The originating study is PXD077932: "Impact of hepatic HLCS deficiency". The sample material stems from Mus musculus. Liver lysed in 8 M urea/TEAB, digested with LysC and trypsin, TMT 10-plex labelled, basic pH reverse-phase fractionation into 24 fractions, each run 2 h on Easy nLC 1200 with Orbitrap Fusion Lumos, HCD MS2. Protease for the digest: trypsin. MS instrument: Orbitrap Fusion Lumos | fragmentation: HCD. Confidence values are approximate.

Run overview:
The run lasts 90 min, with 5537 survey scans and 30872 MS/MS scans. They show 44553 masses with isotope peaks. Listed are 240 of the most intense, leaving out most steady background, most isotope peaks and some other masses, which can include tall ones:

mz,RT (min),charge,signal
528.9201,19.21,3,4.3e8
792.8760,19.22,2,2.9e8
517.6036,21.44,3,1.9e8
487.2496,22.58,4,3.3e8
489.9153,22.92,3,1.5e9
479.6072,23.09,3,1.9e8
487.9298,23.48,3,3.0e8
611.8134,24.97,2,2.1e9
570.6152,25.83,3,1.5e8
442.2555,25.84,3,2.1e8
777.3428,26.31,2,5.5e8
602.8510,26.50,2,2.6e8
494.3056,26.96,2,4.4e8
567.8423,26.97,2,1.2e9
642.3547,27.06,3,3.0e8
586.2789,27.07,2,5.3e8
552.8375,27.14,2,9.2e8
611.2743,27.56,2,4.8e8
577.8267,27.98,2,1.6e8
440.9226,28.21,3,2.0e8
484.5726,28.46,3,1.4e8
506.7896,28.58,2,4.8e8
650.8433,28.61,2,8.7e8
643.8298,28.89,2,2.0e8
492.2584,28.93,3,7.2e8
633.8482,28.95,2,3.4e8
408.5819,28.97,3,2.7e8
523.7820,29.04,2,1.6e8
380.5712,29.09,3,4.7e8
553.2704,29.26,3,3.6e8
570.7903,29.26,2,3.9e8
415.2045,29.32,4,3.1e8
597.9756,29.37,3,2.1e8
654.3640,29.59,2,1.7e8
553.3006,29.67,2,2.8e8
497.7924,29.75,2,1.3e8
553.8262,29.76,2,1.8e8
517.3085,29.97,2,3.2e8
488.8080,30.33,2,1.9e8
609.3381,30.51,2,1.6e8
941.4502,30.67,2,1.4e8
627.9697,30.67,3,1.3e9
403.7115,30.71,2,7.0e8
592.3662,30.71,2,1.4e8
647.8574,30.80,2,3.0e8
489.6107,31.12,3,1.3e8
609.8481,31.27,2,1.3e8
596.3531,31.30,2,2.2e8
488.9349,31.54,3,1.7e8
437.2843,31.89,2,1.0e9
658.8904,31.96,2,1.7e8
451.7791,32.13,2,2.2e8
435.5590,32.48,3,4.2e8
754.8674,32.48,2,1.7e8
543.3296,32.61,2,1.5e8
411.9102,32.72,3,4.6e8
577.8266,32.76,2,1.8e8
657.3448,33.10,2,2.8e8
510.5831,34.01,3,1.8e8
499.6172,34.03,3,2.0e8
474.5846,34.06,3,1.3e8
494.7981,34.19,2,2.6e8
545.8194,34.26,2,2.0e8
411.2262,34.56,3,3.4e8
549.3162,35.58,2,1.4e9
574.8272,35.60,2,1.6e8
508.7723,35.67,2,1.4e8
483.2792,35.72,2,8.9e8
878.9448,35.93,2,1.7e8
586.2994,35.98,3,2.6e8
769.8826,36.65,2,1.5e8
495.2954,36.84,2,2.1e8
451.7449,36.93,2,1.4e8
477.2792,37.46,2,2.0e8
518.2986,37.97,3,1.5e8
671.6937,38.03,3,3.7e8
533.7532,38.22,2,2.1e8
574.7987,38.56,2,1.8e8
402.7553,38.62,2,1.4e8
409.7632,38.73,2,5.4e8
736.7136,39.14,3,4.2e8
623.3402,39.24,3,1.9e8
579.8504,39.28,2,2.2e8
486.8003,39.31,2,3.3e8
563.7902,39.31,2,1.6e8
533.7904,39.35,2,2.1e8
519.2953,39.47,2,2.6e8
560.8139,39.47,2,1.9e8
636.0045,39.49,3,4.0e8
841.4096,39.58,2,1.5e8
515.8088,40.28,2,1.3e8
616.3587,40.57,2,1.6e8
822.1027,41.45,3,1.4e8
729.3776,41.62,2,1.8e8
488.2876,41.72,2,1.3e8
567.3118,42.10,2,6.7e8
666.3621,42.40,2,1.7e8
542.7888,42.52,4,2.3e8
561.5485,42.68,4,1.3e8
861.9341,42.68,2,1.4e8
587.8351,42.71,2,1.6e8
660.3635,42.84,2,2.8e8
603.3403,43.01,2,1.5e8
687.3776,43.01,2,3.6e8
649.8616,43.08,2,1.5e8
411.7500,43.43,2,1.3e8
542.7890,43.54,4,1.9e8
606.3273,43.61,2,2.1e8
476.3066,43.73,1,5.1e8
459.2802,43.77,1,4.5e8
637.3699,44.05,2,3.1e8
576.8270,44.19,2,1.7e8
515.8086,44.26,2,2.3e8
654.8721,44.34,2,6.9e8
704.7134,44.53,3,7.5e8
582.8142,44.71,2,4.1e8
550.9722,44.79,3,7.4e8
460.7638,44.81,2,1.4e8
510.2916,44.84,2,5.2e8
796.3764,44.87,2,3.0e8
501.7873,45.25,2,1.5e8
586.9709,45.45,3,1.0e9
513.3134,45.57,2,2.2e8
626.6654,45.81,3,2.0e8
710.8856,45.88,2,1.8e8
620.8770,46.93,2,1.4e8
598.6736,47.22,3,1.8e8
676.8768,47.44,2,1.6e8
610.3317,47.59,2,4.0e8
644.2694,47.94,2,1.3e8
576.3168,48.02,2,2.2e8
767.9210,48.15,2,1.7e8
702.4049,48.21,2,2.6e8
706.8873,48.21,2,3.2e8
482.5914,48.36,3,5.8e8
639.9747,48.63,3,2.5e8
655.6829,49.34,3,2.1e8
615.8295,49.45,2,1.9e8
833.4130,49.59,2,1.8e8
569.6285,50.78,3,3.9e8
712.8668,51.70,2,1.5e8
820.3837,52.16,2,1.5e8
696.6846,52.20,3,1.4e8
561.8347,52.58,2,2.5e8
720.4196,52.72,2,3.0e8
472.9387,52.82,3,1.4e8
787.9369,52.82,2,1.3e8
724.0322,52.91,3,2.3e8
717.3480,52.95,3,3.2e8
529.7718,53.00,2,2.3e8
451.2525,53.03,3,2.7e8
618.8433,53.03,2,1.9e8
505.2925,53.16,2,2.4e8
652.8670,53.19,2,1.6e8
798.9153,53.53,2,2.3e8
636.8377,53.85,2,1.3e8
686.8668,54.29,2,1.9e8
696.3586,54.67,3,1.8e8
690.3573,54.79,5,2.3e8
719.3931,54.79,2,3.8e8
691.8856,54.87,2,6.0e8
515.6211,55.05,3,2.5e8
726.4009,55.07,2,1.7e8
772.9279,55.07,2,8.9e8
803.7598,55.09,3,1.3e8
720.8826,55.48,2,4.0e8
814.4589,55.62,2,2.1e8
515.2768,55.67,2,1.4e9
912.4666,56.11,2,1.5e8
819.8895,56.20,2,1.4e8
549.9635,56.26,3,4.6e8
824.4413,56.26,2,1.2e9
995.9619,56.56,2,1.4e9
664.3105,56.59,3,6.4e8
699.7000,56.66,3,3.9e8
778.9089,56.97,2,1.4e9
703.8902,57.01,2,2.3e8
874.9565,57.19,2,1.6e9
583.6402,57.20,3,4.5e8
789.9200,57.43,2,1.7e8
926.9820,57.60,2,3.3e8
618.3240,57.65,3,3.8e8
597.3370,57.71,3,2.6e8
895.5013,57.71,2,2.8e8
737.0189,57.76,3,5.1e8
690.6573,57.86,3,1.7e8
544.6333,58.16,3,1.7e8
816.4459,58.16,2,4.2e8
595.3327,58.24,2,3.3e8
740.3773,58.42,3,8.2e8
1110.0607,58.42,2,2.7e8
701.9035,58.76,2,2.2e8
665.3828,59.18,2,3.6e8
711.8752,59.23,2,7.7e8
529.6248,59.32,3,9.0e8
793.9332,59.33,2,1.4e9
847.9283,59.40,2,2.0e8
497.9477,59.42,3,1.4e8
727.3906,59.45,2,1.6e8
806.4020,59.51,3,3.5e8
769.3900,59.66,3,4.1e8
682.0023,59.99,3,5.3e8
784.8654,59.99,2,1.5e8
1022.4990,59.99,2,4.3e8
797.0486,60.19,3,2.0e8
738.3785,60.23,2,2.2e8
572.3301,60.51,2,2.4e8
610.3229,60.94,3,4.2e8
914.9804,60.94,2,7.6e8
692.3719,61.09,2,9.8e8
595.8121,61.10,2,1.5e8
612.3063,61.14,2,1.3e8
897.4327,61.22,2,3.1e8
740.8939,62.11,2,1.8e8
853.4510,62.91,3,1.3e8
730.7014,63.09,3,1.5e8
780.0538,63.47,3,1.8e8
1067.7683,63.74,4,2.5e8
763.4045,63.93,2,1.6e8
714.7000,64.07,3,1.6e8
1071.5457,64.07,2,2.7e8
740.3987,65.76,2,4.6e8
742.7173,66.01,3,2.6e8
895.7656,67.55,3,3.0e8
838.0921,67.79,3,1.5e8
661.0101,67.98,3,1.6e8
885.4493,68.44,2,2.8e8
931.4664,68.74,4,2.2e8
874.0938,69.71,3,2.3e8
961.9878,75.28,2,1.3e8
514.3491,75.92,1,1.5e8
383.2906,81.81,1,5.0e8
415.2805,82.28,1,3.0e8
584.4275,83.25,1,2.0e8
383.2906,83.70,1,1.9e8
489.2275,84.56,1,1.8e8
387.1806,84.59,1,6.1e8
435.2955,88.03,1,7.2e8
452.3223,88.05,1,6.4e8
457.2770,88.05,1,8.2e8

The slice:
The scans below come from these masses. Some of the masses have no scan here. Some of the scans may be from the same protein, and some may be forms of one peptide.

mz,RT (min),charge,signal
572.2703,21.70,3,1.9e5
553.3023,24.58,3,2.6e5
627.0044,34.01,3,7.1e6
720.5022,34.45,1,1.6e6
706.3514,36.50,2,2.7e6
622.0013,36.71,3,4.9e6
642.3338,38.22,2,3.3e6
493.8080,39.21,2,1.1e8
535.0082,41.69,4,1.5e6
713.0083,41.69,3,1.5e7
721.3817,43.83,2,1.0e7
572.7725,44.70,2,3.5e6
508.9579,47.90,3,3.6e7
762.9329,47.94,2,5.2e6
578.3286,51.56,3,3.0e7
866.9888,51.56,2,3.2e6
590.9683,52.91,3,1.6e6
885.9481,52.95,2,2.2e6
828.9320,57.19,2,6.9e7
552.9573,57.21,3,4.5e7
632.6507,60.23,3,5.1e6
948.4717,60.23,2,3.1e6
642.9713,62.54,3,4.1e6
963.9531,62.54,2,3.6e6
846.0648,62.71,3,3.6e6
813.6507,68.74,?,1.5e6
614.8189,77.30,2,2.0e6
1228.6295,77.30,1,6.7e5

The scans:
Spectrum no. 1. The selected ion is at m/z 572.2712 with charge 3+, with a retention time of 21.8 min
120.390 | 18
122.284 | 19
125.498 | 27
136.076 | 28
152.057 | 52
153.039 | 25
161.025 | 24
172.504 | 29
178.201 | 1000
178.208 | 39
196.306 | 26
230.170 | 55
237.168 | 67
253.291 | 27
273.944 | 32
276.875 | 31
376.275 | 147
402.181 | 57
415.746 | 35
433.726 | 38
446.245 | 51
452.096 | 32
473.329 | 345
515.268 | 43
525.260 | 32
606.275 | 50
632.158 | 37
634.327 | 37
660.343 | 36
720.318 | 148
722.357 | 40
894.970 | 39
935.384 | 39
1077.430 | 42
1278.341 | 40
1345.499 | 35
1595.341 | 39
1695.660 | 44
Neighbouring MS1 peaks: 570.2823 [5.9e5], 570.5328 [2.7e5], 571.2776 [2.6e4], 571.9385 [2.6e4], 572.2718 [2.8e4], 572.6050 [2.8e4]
Candidate: (tmt)-SEC(cam)NM(ox)C(cam)NTPK(tmt) (98%)
Peak identities: 376.275 -> y1, 473.329 -> y2, 237.168 -> y2++, 446.245 -> b2, 606.275 -> b3, 720.318 -> b4, 1077.430 -> b7-CH4SO, 230.170 -> whole tag

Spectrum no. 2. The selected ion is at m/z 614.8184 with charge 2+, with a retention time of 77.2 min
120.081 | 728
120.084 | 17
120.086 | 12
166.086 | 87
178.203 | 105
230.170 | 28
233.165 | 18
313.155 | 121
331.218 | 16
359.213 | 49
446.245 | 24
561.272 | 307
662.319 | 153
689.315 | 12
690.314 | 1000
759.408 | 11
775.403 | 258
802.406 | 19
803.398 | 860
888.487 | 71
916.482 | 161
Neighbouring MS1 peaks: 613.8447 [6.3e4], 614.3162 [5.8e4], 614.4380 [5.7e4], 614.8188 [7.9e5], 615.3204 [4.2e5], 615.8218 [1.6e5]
Candidate: (tmt)-ESDELIFF (99%)
Peak identities: 166.086 -> y1, 313.155 -> y2, 359.213 -> b1, 446.245 -> b2, 561.272 -> b3, 690.314 -> b4, 803.398 -> b5, 916.482 -> b6, 331.218 -> a1, 662.319 -> a4, 775.403 -> a5, 888.487 -> a6, 120.081 -> Imm-F, 230.170 -> whole tag

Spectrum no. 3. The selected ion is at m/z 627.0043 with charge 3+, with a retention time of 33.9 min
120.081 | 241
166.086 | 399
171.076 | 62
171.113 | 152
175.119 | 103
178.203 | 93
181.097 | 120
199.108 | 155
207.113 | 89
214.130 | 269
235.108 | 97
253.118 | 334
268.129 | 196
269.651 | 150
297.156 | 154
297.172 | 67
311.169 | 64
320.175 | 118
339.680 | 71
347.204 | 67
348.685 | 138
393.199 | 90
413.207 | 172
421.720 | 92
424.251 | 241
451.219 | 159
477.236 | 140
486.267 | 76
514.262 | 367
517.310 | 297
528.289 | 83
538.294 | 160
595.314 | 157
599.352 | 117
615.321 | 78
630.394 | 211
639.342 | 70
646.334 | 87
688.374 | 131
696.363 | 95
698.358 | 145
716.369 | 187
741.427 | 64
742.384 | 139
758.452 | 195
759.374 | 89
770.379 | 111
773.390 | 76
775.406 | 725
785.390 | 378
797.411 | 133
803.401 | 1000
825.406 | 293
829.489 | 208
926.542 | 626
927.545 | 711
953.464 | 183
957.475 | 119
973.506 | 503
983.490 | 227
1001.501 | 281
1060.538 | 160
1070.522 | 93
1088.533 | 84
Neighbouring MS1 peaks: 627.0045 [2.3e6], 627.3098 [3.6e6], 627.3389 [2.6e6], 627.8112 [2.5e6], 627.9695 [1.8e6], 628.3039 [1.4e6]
Candidate: (tmt)-GHNTGEQPAQLGLATR (99%)
Peak identities: 175.119 -> y1, 347.204 -> y3, 517.310 -> y5, 630.394 -> y6, 758.452 -> y7, 829.489 -> y8, 926.542 -> y9, 424.251 -> b2, 538.294 -> b3, 269.651 -> b3++, 639.342 -> b4, 320.175 -> b4++, 696.363 -> b5, 348.685 -> b5++, 825.406 -> b6, 413.207 -> b6++, 953.464 -> b7, 477.236 -> b7++, 741.427 -> y7-NH3, 311.169 -> b4-H2O++, 339.680 -> b5-H2O++, 797.411 -> a6, 297.156 -> int(QPA), 927.545 -> y9 13C

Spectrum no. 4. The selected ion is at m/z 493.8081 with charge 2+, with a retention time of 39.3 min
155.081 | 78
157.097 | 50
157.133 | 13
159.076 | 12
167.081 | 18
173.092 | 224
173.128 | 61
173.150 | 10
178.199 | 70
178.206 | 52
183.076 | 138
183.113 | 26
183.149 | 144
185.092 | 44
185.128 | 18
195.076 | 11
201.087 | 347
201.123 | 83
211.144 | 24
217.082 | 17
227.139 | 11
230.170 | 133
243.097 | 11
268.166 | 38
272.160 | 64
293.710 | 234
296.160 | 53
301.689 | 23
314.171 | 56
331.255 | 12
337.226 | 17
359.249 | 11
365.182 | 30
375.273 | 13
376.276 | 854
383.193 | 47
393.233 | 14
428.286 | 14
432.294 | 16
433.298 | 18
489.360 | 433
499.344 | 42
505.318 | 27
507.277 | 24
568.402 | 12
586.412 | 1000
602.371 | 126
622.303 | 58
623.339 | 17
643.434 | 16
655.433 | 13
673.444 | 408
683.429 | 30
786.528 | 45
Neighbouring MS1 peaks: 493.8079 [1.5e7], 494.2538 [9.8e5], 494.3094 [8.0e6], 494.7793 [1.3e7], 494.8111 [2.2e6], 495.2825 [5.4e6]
Candidate: EALSPIK(tmt) (98%)
Peak identities: 376.276 -> y1, 489.360 -> y2, 586.412 -> y3, 673.444 -> y4, 337.226 -> y4++, 786.528 -> y5, 201.087 -> b2, 314.171 -> b3, 359.249 -> y1-NH3, 568.402 -> y3-H2O, 655.433 -> y4-H2O, 183.076 -> b2-H2O, 296.160 -> b3-H2O, 383.193 -> b4-H2O, 173.092 -> a2, 157.097 -> int(SP-CO), 157.133 -> int(AL-CO), 167.081 -> int(SP-H2O), 173.128 -> int(LS-CO), 183.113 -> int(LS-H2O), 183.149 -> int(PI-CO), 185.092 -> int(SP), 185.128 -> int(AL), 201.123 -> int(LS), 211.144 -> int(PI), 272.160 -> int(ALS), 230.170 -> whole tag

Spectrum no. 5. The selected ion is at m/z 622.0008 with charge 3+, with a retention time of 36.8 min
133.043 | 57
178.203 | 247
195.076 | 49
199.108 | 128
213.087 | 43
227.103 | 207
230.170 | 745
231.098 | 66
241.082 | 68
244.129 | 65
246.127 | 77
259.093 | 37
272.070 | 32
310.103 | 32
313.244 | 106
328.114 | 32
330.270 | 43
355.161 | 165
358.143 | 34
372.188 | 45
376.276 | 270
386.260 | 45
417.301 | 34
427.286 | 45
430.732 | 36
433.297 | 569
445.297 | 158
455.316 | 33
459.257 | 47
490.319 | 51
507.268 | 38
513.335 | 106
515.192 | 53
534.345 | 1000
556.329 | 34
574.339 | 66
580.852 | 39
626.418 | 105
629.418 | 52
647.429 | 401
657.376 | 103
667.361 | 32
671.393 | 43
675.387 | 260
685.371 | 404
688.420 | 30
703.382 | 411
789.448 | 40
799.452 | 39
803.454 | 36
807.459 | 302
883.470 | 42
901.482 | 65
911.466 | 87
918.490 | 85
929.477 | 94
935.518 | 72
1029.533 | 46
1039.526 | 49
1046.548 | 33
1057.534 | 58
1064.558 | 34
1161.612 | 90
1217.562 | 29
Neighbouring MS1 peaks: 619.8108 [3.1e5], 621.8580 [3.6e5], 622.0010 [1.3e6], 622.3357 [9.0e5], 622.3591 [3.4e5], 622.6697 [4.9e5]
Candidate: EESK(tmt)PEQC(cam)LTGK(tmt) (99%)
Peak identities: 376.276 -> y1, 433.297 -> y2, 534.345 -> y3, 647.429 -> y4, 807.459 -> y5, 935.518 -> y6, 1064.558 -> y7, 1161.612 -> y8, 803.454 -> y10++, 259.093 -> b2, 703.382 -> b4, 929.477 -> b6, 1057.534 -> b7, 1217.562 -> b8, 629.418 -> y4-H2O, 789.448 -> y5-H2O, 918.490 -> y6-NH3, 459.257 -> y6-H2O++, 1046.548 -> y7-H2O, 241.082 -> b2-H2O, 328.114 -> b3-H2O, 685.371 -> b4-H2O, 911.466 -> b6-H2O, 1039.526 -> b7-H2O, 231.098 -> a2, 675.387 -> a4, 901.482 -> a6, 199.108 -> int(PE-CO), 227.103 -> int(PE), 355.161 -> int(PEQ), 417.301 -> int(SK(tmt)-CO), 427.286 -> int(SK(tmt)-H2O), 445.297 -> int(SK(tmt)), 455.316 -> int(K(tmt)P), 515.192 -> int(PEQC(cam)), 556.329 -> int(ESK(tmt)-H2O), 574.339 -> int(ESK(tmt)), 671.393 -> int(ESK(tmt)P), 133.043 -> Imm-C(cam), 230.170 -> whole tag

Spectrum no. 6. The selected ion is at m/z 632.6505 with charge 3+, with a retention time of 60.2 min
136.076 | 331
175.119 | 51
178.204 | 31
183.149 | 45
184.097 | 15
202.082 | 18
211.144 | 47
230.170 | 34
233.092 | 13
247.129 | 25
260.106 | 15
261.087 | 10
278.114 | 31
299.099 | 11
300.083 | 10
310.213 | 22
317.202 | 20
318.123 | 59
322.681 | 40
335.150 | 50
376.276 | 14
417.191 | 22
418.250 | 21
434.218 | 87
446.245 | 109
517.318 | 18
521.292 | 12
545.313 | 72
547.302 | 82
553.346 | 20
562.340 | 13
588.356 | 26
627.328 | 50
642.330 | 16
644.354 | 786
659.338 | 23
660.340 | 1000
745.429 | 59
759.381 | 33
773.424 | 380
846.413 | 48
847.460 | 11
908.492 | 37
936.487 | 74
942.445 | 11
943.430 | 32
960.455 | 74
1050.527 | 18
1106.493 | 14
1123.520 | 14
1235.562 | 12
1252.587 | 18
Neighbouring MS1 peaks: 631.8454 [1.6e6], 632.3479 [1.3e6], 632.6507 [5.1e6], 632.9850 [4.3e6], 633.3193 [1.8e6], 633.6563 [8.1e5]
Candidate: (tmt)-SEVDLYNSDPLVC(cam)R (99%)
Peak identities: 175.119 -> y1, 335.150 -> y2, 434.218 -> y3, 547.302 -> y4, 644.354 -> y5, 322.681 -> y5++, 759.381 -> y6, 846.413 -> y7, 960.455 -> y8, 1123.520 -> y9, 317.202 -> b1, 446.245 -> b2, 545.313 -> b3, 660.340 -> b4, 773.424 -> b5, 936.487 -> b6, 1050.527 -> b7, 1252.587 -> b9, 318.123 -> y2-NH3, 417.191 -> y3-NH3, 627.328 -> y5-NH3, 942.445 -> y8-H2O, 943.430 -> y8-NH3, 1106.493 -> y9-NH3, 642.330 -> b4-H2O, 1235.562 -> b9-NH3, 418.250 -> a2, 517.318 -> a3, 745.429 -> a5, 908.492 -> a6, 183.149 -> int(PL-CO), 202.082 -> int(NS), 211.144 -> int(PL), 260.106 -> int(VC(cam)), 278.114 -> int(YN), 310.213 -> int(PLV), 136.076 -> Imm-Y, 230.170 -> whole tag

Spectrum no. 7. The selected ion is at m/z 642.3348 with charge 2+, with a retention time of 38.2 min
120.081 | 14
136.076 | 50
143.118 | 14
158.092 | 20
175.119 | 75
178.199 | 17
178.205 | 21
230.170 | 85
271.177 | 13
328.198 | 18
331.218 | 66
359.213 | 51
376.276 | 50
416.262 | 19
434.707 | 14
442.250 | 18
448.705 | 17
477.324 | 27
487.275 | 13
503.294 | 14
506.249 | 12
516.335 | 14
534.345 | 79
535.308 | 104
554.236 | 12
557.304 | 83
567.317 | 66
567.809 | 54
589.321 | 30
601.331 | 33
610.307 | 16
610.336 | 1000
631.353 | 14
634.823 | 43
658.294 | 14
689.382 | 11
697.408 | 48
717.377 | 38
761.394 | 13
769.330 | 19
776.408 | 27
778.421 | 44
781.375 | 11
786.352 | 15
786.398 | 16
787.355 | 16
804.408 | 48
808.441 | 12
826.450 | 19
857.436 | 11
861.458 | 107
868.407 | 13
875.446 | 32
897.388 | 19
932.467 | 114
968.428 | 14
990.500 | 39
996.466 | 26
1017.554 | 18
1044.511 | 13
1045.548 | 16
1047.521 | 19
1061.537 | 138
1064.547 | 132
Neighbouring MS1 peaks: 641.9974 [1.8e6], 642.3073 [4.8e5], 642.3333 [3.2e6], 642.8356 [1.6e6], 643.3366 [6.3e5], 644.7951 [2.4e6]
Candidate: (tmt)-EM(ox)FQSAGIR (90%)
Peak identities: 175.119 -> y1, 416.262 -> y4, 503.294 -> y5, 631.353 -> y6, 778.421 -> y7, 359.213 -> b1, 506.249 -> b2, 781.375 -> b4, 868.407 -> b5, 996.466 -> b7, 158.092 -> y1-NH3, 271.177 -> y2-NH3, 328.198 -> y3-NH3, 761.394 -> y7-NH3, 861.458 -> y8-CH4SO, 442.250 -> b2-CH4SO, 589.321 -> b3-CH4SO, 717.377 -> b4-CH4SO, 804.408 -> b5-CH4SO, 875.446 -> b6-CH4SO, 932.467 -> b7-CH4SO, 1045.548 -> b8-CH4SO, 331.218 -> a1, 610.336 -> precursor-CH4SO++, 120.081 -> Imm-F, 230.170 -> whole tag

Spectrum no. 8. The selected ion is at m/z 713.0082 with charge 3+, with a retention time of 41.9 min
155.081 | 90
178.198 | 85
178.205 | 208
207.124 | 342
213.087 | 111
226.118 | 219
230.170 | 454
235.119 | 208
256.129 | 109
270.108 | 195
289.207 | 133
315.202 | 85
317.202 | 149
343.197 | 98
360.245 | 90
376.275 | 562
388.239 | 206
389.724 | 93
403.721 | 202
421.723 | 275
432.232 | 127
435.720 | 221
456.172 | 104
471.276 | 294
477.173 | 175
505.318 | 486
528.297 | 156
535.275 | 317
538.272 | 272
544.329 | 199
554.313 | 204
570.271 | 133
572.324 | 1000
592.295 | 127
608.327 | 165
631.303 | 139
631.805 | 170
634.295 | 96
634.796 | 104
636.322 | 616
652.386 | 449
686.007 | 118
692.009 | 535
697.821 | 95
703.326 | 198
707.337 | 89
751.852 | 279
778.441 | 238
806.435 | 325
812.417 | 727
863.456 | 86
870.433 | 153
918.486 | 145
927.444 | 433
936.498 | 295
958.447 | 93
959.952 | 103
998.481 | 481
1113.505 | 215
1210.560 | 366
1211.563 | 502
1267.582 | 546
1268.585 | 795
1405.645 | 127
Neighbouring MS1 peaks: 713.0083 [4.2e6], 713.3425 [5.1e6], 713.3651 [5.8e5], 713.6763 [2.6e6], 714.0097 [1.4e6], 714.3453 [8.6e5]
Candidate: (tmt)-SAM(ox)TPHGPDADC(cam)FEK(tmt) (99%)
Peak identities: 376.275 -> y1, 505.318 -> y2, 652.386 -> y3, 812.417 -> y4, 998.481 -> y6, 1113.505 -> y7, 1267.582 -> y9, 634.295 -> y9++, 317.202 -> b1, 388.239 -> b2, 535.275 -> b3, 636.322 -> b4, 870.433 -> b6, 435.720 -> b6++, 570.271 -> b9++, 1210.560 -> b10, 471.276 -> b3-CH4SO, 572.324 -> b4-CH4SO, 806.435 -> b6-CH4SO, 863.456 -> b7-CH4SO, 289.207 -> a1, 360.245 -> a2, 608.327 -> a4, 707.337 -> precursor-NH3+++, 270.108 -> int(GPD), 230.170 -> whole tag, 634.796 -> y9++ 13C, 1211.563 -> b10 13C, 1268.585 -> y9 13C

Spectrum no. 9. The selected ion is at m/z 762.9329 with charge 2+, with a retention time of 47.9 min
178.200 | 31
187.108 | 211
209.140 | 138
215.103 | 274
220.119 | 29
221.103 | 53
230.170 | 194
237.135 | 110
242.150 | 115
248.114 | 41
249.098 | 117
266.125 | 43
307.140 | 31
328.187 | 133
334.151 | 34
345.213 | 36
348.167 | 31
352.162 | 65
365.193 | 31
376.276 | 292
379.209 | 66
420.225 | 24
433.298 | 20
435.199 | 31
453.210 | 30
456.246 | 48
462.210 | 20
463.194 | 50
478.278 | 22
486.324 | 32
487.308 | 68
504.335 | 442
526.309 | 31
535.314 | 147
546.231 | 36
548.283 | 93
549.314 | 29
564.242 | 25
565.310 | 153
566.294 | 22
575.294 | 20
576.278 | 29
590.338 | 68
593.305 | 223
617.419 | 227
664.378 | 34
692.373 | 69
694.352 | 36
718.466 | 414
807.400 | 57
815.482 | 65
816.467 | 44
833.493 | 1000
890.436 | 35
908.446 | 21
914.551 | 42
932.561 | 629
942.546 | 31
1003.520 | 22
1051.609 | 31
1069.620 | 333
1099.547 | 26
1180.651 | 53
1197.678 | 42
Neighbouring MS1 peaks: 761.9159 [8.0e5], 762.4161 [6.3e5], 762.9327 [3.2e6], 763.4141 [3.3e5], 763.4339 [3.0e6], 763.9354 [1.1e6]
Candidate: DVLQHVDTIQK(tmt) (99%)
Peak identities: 376.276 -> y1, 504.335 -> y2, 617.419 -> y3, 718.466 -> y4, 833.493 -> y5, 932.561 -> y6, 1069.620 -> y7, 535.314 -> y7++, 1197.678 -> y8, 215.103 -> b2, 328.187 -> b3, 456.246 -> b4, 593.305 -> b5, 692.373 -> b6, 807.400 -> b7, 908.446 -> b8, 575.294 -> b10++, 486.324 -> y2-H2O, 487.308 -> y2-NH3, 815.482 -> y5-H2O, 816.467 -> y5-NH3, 914.551 -> y6-H2O, 1051.609 -> y7-H2O, 526.309 -> y7-H2O++, 1180.651 -> y8-NH3, 590.338 -> y8-H2O++, 576.278 -> b5-NH3, 890.436 -> b8-H2O, 1003.520 -> b9-H2O, 566.294 -> b10-H2O++, 187.108 -> a2, 565.310 -> a5, 664.378 -> a6, 209.140 -> int(HV-CO), 237.135 -> int(HV), 242.150 -> int(LQ), 266.125 -> int(QH), 352.162 -> int(HVD), 365.193 -> int(QHV), 379.209 -> int(LQH), 453.210 -> int(HVDT), 478.278 -> int(VLQH), 230.170 -> whole tag

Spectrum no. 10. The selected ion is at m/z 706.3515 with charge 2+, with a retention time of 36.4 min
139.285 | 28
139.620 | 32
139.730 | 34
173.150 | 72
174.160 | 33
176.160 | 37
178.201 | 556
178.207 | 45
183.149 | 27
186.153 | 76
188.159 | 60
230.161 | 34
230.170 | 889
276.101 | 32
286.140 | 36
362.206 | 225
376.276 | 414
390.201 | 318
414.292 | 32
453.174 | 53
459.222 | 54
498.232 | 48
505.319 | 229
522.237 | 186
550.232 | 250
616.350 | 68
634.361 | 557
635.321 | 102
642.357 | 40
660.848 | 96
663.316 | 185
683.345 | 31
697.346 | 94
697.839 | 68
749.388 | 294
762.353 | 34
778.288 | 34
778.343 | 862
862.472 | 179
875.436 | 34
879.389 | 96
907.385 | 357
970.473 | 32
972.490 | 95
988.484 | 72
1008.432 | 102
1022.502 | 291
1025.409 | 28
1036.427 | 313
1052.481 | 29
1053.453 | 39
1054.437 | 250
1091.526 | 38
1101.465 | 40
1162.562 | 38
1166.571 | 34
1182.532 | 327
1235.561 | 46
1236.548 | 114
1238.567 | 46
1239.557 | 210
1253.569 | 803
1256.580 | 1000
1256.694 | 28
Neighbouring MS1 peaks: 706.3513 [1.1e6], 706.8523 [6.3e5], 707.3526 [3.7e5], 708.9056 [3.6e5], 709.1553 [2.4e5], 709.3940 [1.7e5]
Candidate: (tmt)-C(cam)C(cam)LDEEK(tmt) (99%)
Peak identities: 376.276 -> y1, 505.319 -> y2, 634.361 -> y3, 749.388 -> y4, 862.472 -> y5, 1022.502 -> y6, 390.201 -> b1, 550.232 -> b2, 663.316 -> b3, 778.343 -> b4, 907.385 -> b5, 1036.427 -> b6, 616.350 -> y3-H2O, 362.206 -> a1, 522.237 -> a2, 635.321 -> a3, 879.389 -> a5, 1008.432 -> a6, 697.346 -> precursor-H2O++, 697.839 -> precursor-NH3++, 230.170 -> whole tag

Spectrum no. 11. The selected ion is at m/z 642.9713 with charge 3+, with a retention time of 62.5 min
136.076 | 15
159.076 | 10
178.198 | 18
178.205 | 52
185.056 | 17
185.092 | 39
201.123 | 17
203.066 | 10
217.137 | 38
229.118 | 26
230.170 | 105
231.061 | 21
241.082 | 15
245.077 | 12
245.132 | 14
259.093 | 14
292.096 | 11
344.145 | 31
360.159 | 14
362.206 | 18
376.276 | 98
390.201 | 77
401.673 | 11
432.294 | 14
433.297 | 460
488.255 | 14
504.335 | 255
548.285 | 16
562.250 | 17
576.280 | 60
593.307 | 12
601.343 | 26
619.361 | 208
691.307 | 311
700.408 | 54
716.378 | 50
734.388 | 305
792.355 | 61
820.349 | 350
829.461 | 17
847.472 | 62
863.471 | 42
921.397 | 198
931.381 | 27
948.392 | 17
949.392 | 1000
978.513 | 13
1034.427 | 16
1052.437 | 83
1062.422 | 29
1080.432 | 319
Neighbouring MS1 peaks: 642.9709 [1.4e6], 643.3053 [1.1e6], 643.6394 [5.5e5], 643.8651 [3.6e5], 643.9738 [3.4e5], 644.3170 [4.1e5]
Candidate: (tmt)-C(cam)WDEEMLDDAGK(tmt) (99%)
Peak identities: 376.276 -> y1, 433.297 -> y2, 504.335 -> y3, 619.361 -> y4, 734.388 -> y5, 847.472 -> y6, 978.513 -> y7, 390.201 -> b1, 576.280 -> b2, 691.307 -> b3, 820.349 -> b4, 949.392 -> b5, 1080.432 -> b6, 716.378 -> y5-H2O, 829.461 -> y6-H2O, 931.381 -> b5-H2O, 1062.422 -> b6-H2O, 362.206 -> a1, 548.285 -> a2, 792.355 -> a4, 921.397 -> a5, 1052.437 -> a6, 201.123 -> int(LD-CO), 203.066 -> int(DD-CO), 217.137 -> int(ML-CO), 229.118 -> int(LD), 231.061 -> int(DD), 241.082 -> int(EE-H2O), 245.077 -> int(DE), 245.132 -> int(ML), 259.093 -> int(EE), 344.145 -> int(LDD), 360.159 -> int(MLD), 230.170 -> whole tag

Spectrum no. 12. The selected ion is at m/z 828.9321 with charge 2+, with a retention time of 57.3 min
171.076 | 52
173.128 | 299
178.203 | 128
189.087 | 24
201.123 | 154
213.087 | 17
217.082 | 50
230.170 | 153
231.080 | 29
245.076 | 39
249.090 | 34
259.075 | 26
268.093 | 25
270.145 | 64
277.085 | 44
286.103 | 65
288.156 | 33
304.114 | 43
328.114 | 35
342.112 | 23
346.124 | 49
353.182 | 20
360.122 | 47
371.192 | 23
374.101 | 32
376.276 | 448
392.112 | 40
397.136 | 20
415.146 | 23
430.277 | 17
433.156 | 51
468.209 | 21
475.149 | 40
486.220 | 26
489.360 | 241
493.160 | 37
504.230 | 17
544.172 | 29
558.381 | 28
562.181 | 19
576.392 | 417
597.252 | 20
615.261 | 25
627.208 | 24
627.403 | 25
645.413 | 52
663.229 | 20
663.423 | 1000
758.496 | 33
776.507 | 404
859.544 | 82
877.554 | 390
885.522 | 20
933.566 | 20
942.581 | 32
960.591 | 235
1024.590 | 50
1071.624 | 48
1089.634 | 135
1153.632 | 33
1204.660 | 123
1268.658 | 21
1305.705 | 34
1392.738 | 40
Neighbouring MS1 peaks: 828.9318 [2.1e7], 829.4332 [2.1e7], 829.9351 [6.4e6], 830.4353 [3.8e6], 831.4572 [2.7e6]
Candidate: SLSTDEM(ox)TLSSLK(tmt) (99%)
Peak identities: 376.276 -> y1, 489.360 -> y2, 576.392 -> y3, 663.423 -> y4, 776.507 -> y5, 877.554 -> y6, 1024.590 -> y7, 1153.632 -> y8, 1268.658 -> y9, 201.123 -> b2, 288.156 -> b3, 504.230 -> b5, 558.381 -> y3-H2O, 645.413 -> y4-H2O, 758.496 -> y5-H2O, 859.544 -> y6-H2O, 430.277 -> y6-H2O++, 960.591 -> y7-CH4SO, 1089.634 -> y8-CH4SO, 1204.660 -> y9-CH4SO, 1305.705 -> y10-CH4SO, 1392.738 -> y11-CH4SO, 270.145 -> b3-H2O, 371.192 -> b4-H2O, 486.220 -> b5-H2O, 615.261 -> b6-H2O, 173.128 -> a2, 171.076 -> int(ST-H2O), 189.087 -> int(ST), 217.082 -> int(TD), 231.080 -> int(M(ox)T-H2O), 245.076 -> int(DE), 249.090 -> int(M(ox)T), 259.075 -> int(EM(ox)-H2O), 277.085 -> int(EM(ox)), 286.103 -> int(STD-H2O), 304.114 -> int(STD), 328.114 -> int(TDE-H2O), 346.124 -> int(TDE), 374.101 -> int(DEM(ox)-H2O), 392.112 -> int(DEM(ox)), 433.156 -> int(STDE), 493.160 -> int(TDEM(ox)), 230.170 -> whole tag

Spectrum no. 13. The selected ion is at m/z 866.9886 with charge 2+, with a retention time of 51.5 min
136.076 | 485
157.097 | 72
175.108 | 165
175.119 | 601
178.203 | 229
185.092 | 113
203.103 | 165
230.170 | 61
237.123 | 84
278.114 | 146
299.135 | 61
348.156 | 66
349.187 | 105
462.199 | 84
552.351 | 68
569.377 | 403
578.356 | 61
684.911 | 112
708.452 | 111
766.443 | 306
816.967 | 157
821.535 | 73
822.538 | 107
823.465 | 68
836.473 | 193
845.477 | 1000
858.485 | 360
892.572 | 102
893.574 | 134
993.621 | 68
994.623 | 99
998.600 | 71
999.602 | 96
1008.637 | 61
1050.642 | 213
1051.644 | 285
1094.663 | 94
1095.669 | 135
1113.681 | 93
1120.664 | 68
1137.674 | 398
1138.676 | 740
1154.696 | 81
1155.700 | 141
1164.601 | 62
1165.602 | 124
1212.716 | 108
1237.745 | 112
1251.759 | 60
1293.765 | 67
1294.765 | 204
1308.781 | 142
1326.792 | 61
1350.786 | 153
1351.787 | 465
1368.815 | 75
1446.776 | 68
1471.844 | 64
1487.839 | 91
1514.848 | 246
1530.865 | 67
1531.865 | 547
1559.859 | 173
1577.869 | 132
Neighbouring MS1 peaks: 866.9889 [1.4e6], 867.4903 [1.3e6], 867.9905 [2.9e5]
Candidate: TTYGGVSGTAIRPIALR (90%)
Peak identities: 175.119 -> y1, 569.377 -> y5, 1154.696 -> y11, 1530.865 -> y15, 203.103 -> b2, 1164.601 -> b12, 552.351 -> y5-NH3, 708.452 -> y6-NH3, 821.535 -> y7-NH3, 892.572 -> y8-NH3, 993.621 -> y9-NH3, 1050.642 -> y10-NH3, 1137.674 -> y11-NH3, 1293.765 -> y13-NH3, 1350.786 -> y14-NH3, 185.092 -> b2-H2O, 348.156 -> b3-H2O, 462.199 -> b5-H2O, 175.108 -> a2, 278.114 -> int(YGG), 136.076 -> Imm-Y

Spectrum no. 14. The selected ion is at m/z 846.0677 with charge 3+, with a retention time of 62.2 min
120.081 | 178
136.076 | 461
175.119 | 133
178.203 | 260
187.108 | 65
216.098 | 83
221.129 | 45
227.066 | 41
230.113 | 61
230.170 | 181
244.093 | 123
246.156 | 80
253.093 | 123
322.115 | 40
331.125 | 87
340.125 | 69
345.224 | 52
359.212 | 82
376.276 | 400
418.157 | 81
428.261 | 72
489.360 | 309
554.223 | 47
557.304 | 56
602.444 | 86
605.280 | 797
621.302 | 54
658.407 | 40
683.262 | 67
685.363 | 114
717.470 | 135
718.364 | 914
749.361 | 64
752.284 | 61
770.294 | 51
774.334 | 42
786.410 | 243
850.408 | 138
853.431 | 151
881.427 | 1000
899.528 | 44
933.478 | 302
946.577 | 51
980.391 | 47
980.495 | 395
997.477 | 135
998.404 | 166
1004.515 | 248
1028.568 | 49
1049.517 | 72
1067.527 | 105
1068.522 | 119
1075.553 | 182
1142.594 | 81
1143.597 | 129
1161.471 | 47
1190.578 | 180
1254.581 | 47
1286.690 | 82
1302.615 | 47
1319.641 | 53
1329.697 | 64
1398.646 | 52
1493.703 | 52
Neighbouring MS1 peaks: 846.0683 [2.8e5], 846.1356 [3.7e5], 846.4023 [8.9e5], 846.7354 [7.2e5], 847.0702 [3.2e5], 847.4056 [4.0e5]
Candidate: (tmt)-EMDIYVSSQDAAFTQEM(ox)VAR (99%)
Peak identities: 175.119 -> y1, 246.156 -> y2, 345.224 -> y3, 621.302 -> y5, 749.361 -> y6, 850.408 -> y7, 997.477 -> y8, 1068.522 -> y9, 1254.581 -> y11, 359.212 -> b1, 605.280 -> b3, 718.364 -> b4, 881.427 -> b5, 980.495 -> b6, 1067.527 -> b7, 428.261 -> y4-CH4SO, 557.304 -> y5-CH4SO, 685.363 -> y6-CH4SO, 786.410 -> y7-CH4SO, 933.478 -> y8-CH4SO, 1004.515 -> y9-CH4SO, 1075.553 -> y10-CH4SO, 1190.578 -> y11-CH4SO, 1049.517 -> b7-H2O, 853.431 -> a5, 187.108 -> int(VS), 216.098 -> int(SQ), 230.113 -> int(TQ), 244.093 -> int(QD), 331.125 -> int(SQD), 418.157 -> int(SSQD), 120.081 -> Imm-F, 136.076 -> Imm-Y, 230.170 -> whole tag

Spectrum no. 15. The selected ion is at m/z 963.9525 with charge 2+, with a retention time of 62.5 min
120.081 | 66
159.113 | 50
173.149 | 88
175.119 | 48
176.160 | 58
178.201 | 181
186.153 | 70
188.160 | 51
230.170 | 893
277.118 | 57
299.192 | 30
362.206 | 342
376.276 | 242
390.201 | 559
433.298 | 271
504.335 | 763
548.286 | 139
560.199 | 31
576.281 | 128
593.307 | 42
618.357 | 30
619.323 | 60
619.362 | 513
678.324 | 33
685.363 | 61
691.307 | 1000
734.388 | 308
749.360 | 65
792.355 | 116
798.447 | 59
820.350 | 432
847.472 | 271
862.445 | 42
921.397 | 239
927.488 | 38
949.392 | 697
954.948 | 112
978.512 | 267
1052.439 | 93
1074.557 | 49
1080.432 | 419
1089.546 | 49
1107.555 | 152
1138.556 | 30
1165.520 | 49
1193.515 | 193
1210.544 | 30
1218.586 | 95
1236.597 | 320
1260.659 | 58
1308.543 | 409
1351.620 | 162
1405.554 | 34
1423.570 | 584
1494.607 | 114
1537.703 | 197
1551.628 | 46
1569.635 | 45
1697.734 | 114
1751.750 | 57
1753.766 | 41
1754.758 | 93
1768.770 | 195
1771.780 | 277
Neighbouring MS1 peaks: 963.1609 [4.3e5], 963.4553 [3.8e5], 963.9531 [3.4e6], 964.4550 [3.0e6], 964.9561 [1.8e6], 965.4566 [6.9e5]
Same neutral mass as scan 11, at another charge and at about the same time. Recurring here: scan 11's b6, y1, y2, y3, y4, y5, y6 and y7.
Candidate: (tmt)-C(cam)WDEEMLDDAGK(tmt) (99%)
Peak identities: 376.276 -> y1, 433.298 -> y2, 504.335 -> y3, 619.362 -> y4, 734.388 -> y5, 847.472 -> y6, 978.512 -> y7, 1107.555 -> y8, 1236.597 -> y9, 1351.620 -> y10, 1537.703 -> y11, 390.201 -> b1, 576.281 -> b2, 691.307 -> b3, 820.350 -> b4, 949.392 -> b5, 1080.432 -> b6, 1193.515 -> b7, 1308.543 -> b8, 1423.570 -> b9, 1494.607 -> b10, 1551.628 -> b11, 1089.546 -> y8-H2O, 1218.586 -> y9-H2O, 1405.554 -> b9-H2O, 362.206 -> a1, 548.286 -> a2, 792.355 -> a4, 921.397 -> a5, 1052.439 -> a6, 1165.520 -> a7, 954.948 -> precursor-H2O++, 560.199 -> int(WDEE), 230.170 -> whole tag

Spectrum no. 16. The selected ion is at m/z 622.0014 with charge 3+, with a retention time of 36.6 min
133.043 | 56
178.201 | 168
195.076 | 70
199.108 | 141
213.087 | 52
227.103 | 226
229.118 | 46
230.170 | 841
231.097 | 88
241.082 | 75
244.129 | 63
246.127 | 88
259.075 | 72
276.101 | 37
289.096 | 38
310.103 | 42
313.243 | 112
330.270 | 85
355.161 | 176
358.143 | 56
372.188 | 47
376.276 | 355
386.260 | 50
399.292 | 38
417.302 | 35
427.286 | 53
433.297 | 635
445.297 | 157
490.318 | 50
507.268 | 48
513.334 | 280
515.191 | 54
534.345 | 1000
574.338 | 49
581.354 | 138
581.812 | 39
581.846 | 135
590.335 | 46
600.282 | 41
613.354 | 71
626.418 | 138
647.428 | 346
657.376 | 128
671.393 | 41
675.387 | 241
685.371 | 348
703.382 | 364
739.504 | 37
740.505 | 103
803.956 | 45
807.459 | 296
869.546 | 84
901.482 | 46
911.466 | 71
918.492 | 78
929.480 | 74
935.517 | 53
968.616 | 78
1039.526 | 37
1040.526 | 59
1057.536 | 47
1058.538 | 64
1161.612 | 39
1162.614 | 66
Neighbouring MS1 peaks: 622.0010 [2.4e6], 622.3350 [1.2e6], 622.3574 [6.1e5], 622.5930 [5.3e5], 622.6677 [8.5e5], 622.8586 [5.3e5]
Same precursor as scan 5 and at about the same time. The peaks in common include that scan's b7, y1, y2, y3, y4, y5, y6 and y8.
Candidate: EESK(tmt)PEQC(cam)LTGK(tmt) (99%)
Peak identities: 376.276 -> y1, 433.297 -> y2, 534.345 -> y3, 647.428 -> y4, 807.459 -> y5, 935.517 -> y6, 1161.612 -> y8, 703.382 -> b4, 929.480 -> b6, 1057.536 -> b7, 918.492 -> y6-NH3, 241.082 -> b2-H2O, 685.371 -> b4-H2O, 911.466 -> b6-H2O, 1039.526 -> b7-H2O, 600.282 -> b8-H2O++, 231.097 -> a2, 675.387 -> a4, 901.482 -> a6, 199.108 -> int(PE-CO), 227.103 -> int(PE), 289.096 -> int(QC(cam)), 355.161 -> int(PEQ), 417.302 -> int(SK(tmt)-CO), 427.286 -> int(SK(tmt)-H2O), 445.297 -> int(SK(tmt)), 515.191 -> int(PEQC(cam)), 574.338 -> int(ESK(tmt)), 671.393 -> int(ESK(tmt)P), 133.043 -> Imm-C(cam), 230.170 -> whole tag

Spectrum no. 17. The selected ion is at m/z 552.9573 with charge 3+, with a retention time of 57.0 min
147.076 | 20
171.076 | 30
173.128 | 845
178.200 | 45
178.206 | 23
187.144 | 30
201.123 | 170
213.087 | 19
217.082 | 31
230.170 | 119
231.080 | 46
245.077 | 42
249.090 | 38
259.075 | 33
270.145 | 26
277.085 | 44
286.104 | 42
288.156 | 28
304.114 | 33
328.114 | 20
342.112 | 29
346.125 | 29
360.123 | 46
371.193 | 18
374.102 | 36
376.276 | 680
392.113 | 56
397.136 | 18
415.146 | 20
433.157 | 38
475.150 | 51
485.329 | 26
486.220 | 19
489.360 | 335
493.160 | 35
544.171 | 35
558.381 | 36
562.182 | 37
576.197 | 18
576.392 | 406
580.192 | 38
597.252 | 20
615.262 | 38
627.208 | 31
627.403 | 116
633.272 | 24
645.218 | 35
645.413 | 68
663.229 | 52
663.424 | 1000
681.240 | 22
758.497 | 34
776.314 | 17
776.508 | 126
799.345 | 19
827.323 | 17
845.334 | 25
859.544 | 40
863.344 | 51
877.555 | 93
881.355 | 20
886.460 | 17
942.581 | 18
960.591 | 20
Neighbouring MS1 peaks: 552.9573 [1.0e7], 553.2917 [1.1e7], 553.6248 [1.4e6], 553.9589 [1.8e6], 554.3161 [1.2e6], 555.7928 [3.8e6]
The same neutral mass as scan 12, at another charge and at about the same time. Shared peaks include that scan's b2, b3, y1, y2, y3, y4, y5 and y6.
Candidate: SLSTDEM(ox)TLSSLK(tmt) (99%)
Peak identities: 376.276 -> y1, 489.360 -> y2, 576.392 -> y3, 663.424 -> y4, 776.508 -> y5, 877.555 -> y6, 201.123 -> b2, 288.156 -> b3, 633.272 -> b6, 881.355 -> b8, 558.381 -> y3-H2O, 645.413 -> y4-H2O, 758.497 -> y5-H2O, 859.544 -> y6-H2O, 960.591 -> y7-CH4SO, 270.145 -> b3-H2O, 371.193 -> b4-H2O, 486.220 -> b5-H2O, 615.262 -> b6-H2O, 863.344 -> b8-H2O, 173.128 -> a2, 217.082 -> int(TD), 231.080 -> int(M(ox)T-H2O), 245.077 -> int(DE), 249.090 -> int(M(ox)T), 259.075 -> int(EM(ox)-H2O), 277.085 -> int(EM(ox)), 286.104 -> int(STD-H2O), 304.114 -> int(STD), 328.114 -> int(TDE-H2O), 346.125 -> int(TDE), 374.102 -> int(DEM(ox)-H2O), 392.113 -> int(DEM(ox)), 433.157 -> int(STDE), 493.160 -> int(TDEM(ox)), 230.170 -> whole tag

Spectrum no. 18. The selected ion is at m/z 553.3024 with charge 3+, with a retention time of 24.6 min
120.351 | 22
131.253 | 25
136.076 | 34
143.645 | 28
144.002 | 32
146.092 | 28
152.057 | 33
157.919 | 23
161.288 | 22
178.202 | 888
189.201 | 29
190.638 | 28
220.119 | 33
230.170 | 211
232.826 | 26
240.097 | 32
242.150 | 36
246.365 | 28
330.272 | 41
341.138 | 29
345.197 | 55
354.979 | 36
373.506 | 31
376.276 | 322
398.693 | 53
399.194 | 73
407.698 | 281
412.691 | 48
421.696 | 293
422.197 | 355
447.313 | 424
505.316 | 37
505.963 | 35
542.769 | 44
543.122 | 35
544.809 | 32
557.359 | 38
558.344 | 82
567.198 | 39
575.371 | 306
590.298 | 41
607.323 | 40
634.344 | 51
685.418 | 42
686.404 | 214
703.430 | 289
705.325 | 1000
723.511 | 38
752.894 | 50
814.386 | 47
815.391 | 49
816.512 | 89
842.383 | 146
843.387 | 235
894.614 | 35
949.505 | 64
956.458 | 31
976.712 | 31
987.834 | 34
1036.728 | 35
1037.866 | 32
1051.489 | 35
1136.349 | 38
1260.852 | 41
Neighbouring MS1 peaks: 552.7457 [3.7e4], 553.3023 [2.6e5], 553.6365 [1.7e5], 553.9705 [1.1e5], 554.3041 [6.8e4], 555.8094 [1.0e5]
Candidate: (tmt)-DSTGDHIQQAK(tmt) (99%)
Peak identities: 376.276 -> y1, 447.313 -> y2, 575.371 -> y3, 703.430 -> y4, 816.512 -> y5, 345.197 -> b1, 590.298 -> b4, 705.325 -> b5, 842.383 -> b6, 421.696 -> b6++, 557.359 -> y3-H2O, 558.344 -> y3-NH3, 685.418 -> y4-H2O, 686.404 -> y4-NH3, 412.691 -> b6-H2O++, 814.386 -> a6, 242.150 -> int(IQ), 230.170 -> whole tag, 815.391 -> a6 13C

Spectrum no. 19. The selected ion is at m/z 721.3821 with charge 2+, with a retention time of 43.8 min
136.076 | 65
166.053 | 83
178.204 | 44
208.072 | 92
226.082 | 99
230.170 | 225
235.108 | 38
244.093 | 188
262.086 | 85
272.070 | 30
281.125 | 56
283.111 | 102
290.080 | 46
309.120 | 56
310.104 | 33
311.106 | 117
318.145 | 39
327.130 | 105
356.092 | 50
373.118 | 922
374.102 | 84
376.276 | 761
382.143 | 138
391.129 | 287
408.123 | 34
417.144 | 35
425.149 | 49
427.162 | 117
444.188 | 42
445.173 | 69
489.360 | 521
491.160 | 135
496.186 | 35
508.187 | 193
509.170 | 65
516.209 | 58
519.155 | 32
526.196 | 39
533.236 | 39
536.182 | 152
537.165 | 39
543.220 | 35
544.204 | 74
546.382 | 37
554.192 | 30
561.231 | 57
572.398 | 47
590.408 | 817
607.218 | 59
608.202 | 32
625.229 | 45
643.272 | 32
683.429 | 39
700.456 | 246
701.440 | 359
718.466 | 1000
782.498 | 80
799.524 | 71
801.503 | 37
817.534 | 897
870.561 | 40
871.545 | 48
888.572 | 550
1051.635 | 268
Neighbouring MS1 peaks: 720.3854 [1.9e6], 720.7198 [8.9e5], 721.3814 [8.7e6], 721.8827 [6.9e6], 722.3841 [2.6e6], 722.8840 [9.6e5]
Candidate: ENM(ox)YAVQTLK(tmt) (99%)
Peak identities: 376.276 -> y1, 489.360 -> y2, 590.408 -> y3, 718.466 -> y4, 817.534 -> y5, 888.572 -> y6, 1051.635 -> y7, 244.093 -> b2, 391.129 -> b3, 554.192 -> b4, 625.229 -> b5, 572.398 -> y3-H2O, 700.456 -> y4-H2O, 701.440 -> y4-NH3, 799.524 -> y5-H2O, 870.561 -> y6-H2O, 871.545 -> y6-NH3, 226.082 -> b2-H2O, 327.130 -> b3-CH4SO, 373.118 -> b3-H2O, 374.102 -> b3-NH3, 536.182 -> b4-H2O, 537.165 -> b4-NH3, 561.231 -> b5-CH4SO, 607.218 -> b5-H2O, 608.202 -> b5-NH3, 526.196 -> a4, 235.108 -> int(YA), 262.086 -> int(NM(ox)), 283.111 -> int(M(ox)Y-CO), 311.106 -> int(M(ox)Y), 382.143 -> int(M(ox)YA), 425.149 -> int(NM(ox)Y), 496.186 -> int(NM(ox)YA), 136.076 -> Imm-Y, 230.170 -> whole tag

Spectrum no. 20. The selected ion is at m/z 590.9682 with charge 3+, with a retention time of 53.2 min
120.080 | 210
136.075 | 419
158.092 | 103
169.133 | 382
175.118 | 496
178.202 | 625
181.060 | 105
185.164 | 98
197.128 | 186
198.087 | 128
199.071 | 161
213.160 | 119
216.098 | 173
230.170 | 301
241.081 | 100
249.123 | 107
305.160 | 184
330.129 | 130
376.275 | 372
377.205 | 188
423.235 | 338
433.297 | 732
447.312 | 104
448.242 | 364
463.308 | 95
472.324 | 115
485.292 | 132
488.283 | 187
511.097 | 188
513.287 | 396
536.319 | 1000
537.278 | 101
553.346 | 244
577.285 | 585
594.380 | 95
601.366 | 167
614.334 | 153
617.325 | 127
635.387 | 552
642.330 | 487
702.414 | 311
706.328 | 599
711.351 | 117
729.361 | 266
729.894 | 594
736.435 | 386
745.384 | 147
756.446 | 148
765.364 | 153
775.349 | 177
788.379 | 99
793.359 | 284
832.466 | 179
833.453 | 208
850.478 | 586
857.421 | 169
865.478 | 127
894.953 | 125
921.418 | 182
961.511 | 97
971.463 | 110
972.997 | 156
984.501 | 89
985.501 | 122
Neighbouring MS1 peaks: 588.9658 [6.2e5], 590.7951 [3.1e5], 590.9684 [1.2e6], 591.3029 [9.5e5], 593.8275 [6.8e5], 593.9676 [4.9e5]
Candidate: (tmt)-M(ox)AEESQNTVLTFR (99%)
Peak identities: 175.118 -> y1, 423.235 -> y3, 536.319 -> y4, 635.387 -> y5, 736.435 -> y6, 850.478 -> y7, 377.205 -> b1, 448.242 -> b2, 577.285 -> b3, 706.328 -> b4, 793.359 -> b5, 921.418 -> b6, 158.092 -> y1-NH3, 305.160 -> y2-NH3, 832.466 -> y7-H2O, 833.453 -> y7-NH3, 961.511 -> y8-NH3, 513.287 -> b3-CH4SO, 642.330 -> b4-CH4SO, 729.361 -> b5-CH4SO, 775.349 -> b5-H2O, 857.421 -> b6-CH4SO, 971.463 -> b7-CH4SO, 765.364 -> a5, 185.164 -> int(VL-CO), 198.087 -> int(SQ-H2O), 213.160 -> int(VL), 216.098 -> int(SQ), 249.123 -> int(TF), 330.129 -> int(AEE), 120.080 -> Imm-F, 230.170 -> whole tag

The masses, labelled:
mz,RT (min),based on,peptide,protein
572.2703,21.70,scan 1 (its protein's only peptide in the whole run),(tmt)-SEC(cam)NM(ox)C(cam)NTPK(tmt),Zranb2 (rests on one peptide)
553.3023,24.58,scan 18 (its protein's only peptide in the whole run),(tmt)-DSTGDHIQQAK(tmt),Vsig4 (rests on one peptide)
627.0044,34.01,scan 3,(tmt)-GHNTGEQPAQLGLATR,Lpin1
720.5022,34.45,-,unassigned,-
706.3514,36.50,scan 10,(tmt)-C(cam)C(cam)LDEEK(tmt),Aox3
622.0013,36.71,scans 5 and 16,EESK(tmt)PEQC(cam)LTGK(tmt),Lpin1
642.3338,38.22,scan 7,(tmt)-EM(ox)FQSAGIR,Trnt1
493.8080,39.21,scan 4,EALSPIK(tmt),Dpyd (or a close relative)
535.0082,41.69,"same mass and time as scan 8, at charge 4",(tmt)-SAM(ox)TPHGPDADC(cam)FEK(tmt),Hgd
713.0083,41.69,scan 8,(tmt)-SAM(ox)TPHGPDADC(cam)FEK(tmt),Hgd
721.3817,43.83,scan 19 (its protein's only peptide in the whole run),ENM(ox)YAVQTLK(tmt),Epn1 (rests on one peptide)
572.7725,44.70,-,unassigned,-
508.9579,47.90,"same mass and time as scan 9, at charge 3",DVLQHVDTIQK(tmt),Mgll
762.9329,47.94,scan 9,DVLQHVDTIQK(tmt),Mgll
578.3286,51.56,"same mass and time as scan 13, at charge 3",TTYGGVSGTAIRPIALR,Dpyd
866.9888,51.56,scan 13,TTYGGVSGTAIRPIALR,Dpyd
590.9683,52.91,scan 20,(tmt)-M(ox)AEESQNTVLTFR,Aox3
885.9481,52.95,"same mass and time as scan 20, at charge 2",(tmt)-M(ox)AEESQNTVLTFR,Aox3
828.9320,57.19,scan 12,SLSTDEM(ox)TLSSLK(tmt),Dpyd
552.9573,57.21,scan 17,SLSTDEM(ox)TLSSLK(tmt),Dpyd
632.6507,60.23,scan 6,(tmt)-SEVDLYNSDPLVC(cam)R,Mgll
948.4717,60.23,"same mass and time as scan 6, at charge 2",(tmt)-SEVDLYNSDPLVC(cam)R,Mgll
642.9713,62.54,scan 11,(tmt)-C(cam)WDEEMLDDAGK(tmt),Aox3
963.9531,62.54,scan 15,(tmt)-C(cam)WDEEMLDDAGK(tmt),Aox3
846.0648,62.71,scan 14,(tmt)-EMDIYVSSQDAAFTQEM(ox)VAR,Aox3
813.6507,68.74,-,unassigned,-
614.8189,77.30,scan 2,(tmt)-ESDELIFF,Aox3 (or a close relative)
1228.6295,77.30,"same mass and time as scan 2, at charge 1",(tmt)-ESDELIFF,Aox3 (or a close relative)

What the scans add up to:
- Scans 2, 10, 11, 14, 15 and 20: 5 peptides of Aldehyde oxidase 3 (Aox3, G3X982). These scans cover residues 6-13, 182-188, 225-237, 484-495 and 764-783 of its 1335 residues. 1 of the peptides could also come from a close relative.
- Scans 3, 5 and 16: 2 peptides of Phosphatidate phosphatase LPIN1 (Lpin1, Q91ZP3). These scans cover residues 600-627 of its 924 residues.
- Scans 4, 12, 13 and 17: 3 peptides of Dihydropyrimidine dehydrogenase [NADP(+)] (Dpyd, Q8CHR6). These scans cover residues 260-272, 449-455 and 760-776 of its 1025 residues. 1 of the peptides could also come from a close relative.
- Scans 6 and 9: 2 peptides of Monoglyceride lipase (Mgll, O35678). These scans cover residues 99-109 and 189-202 of its 303 residues.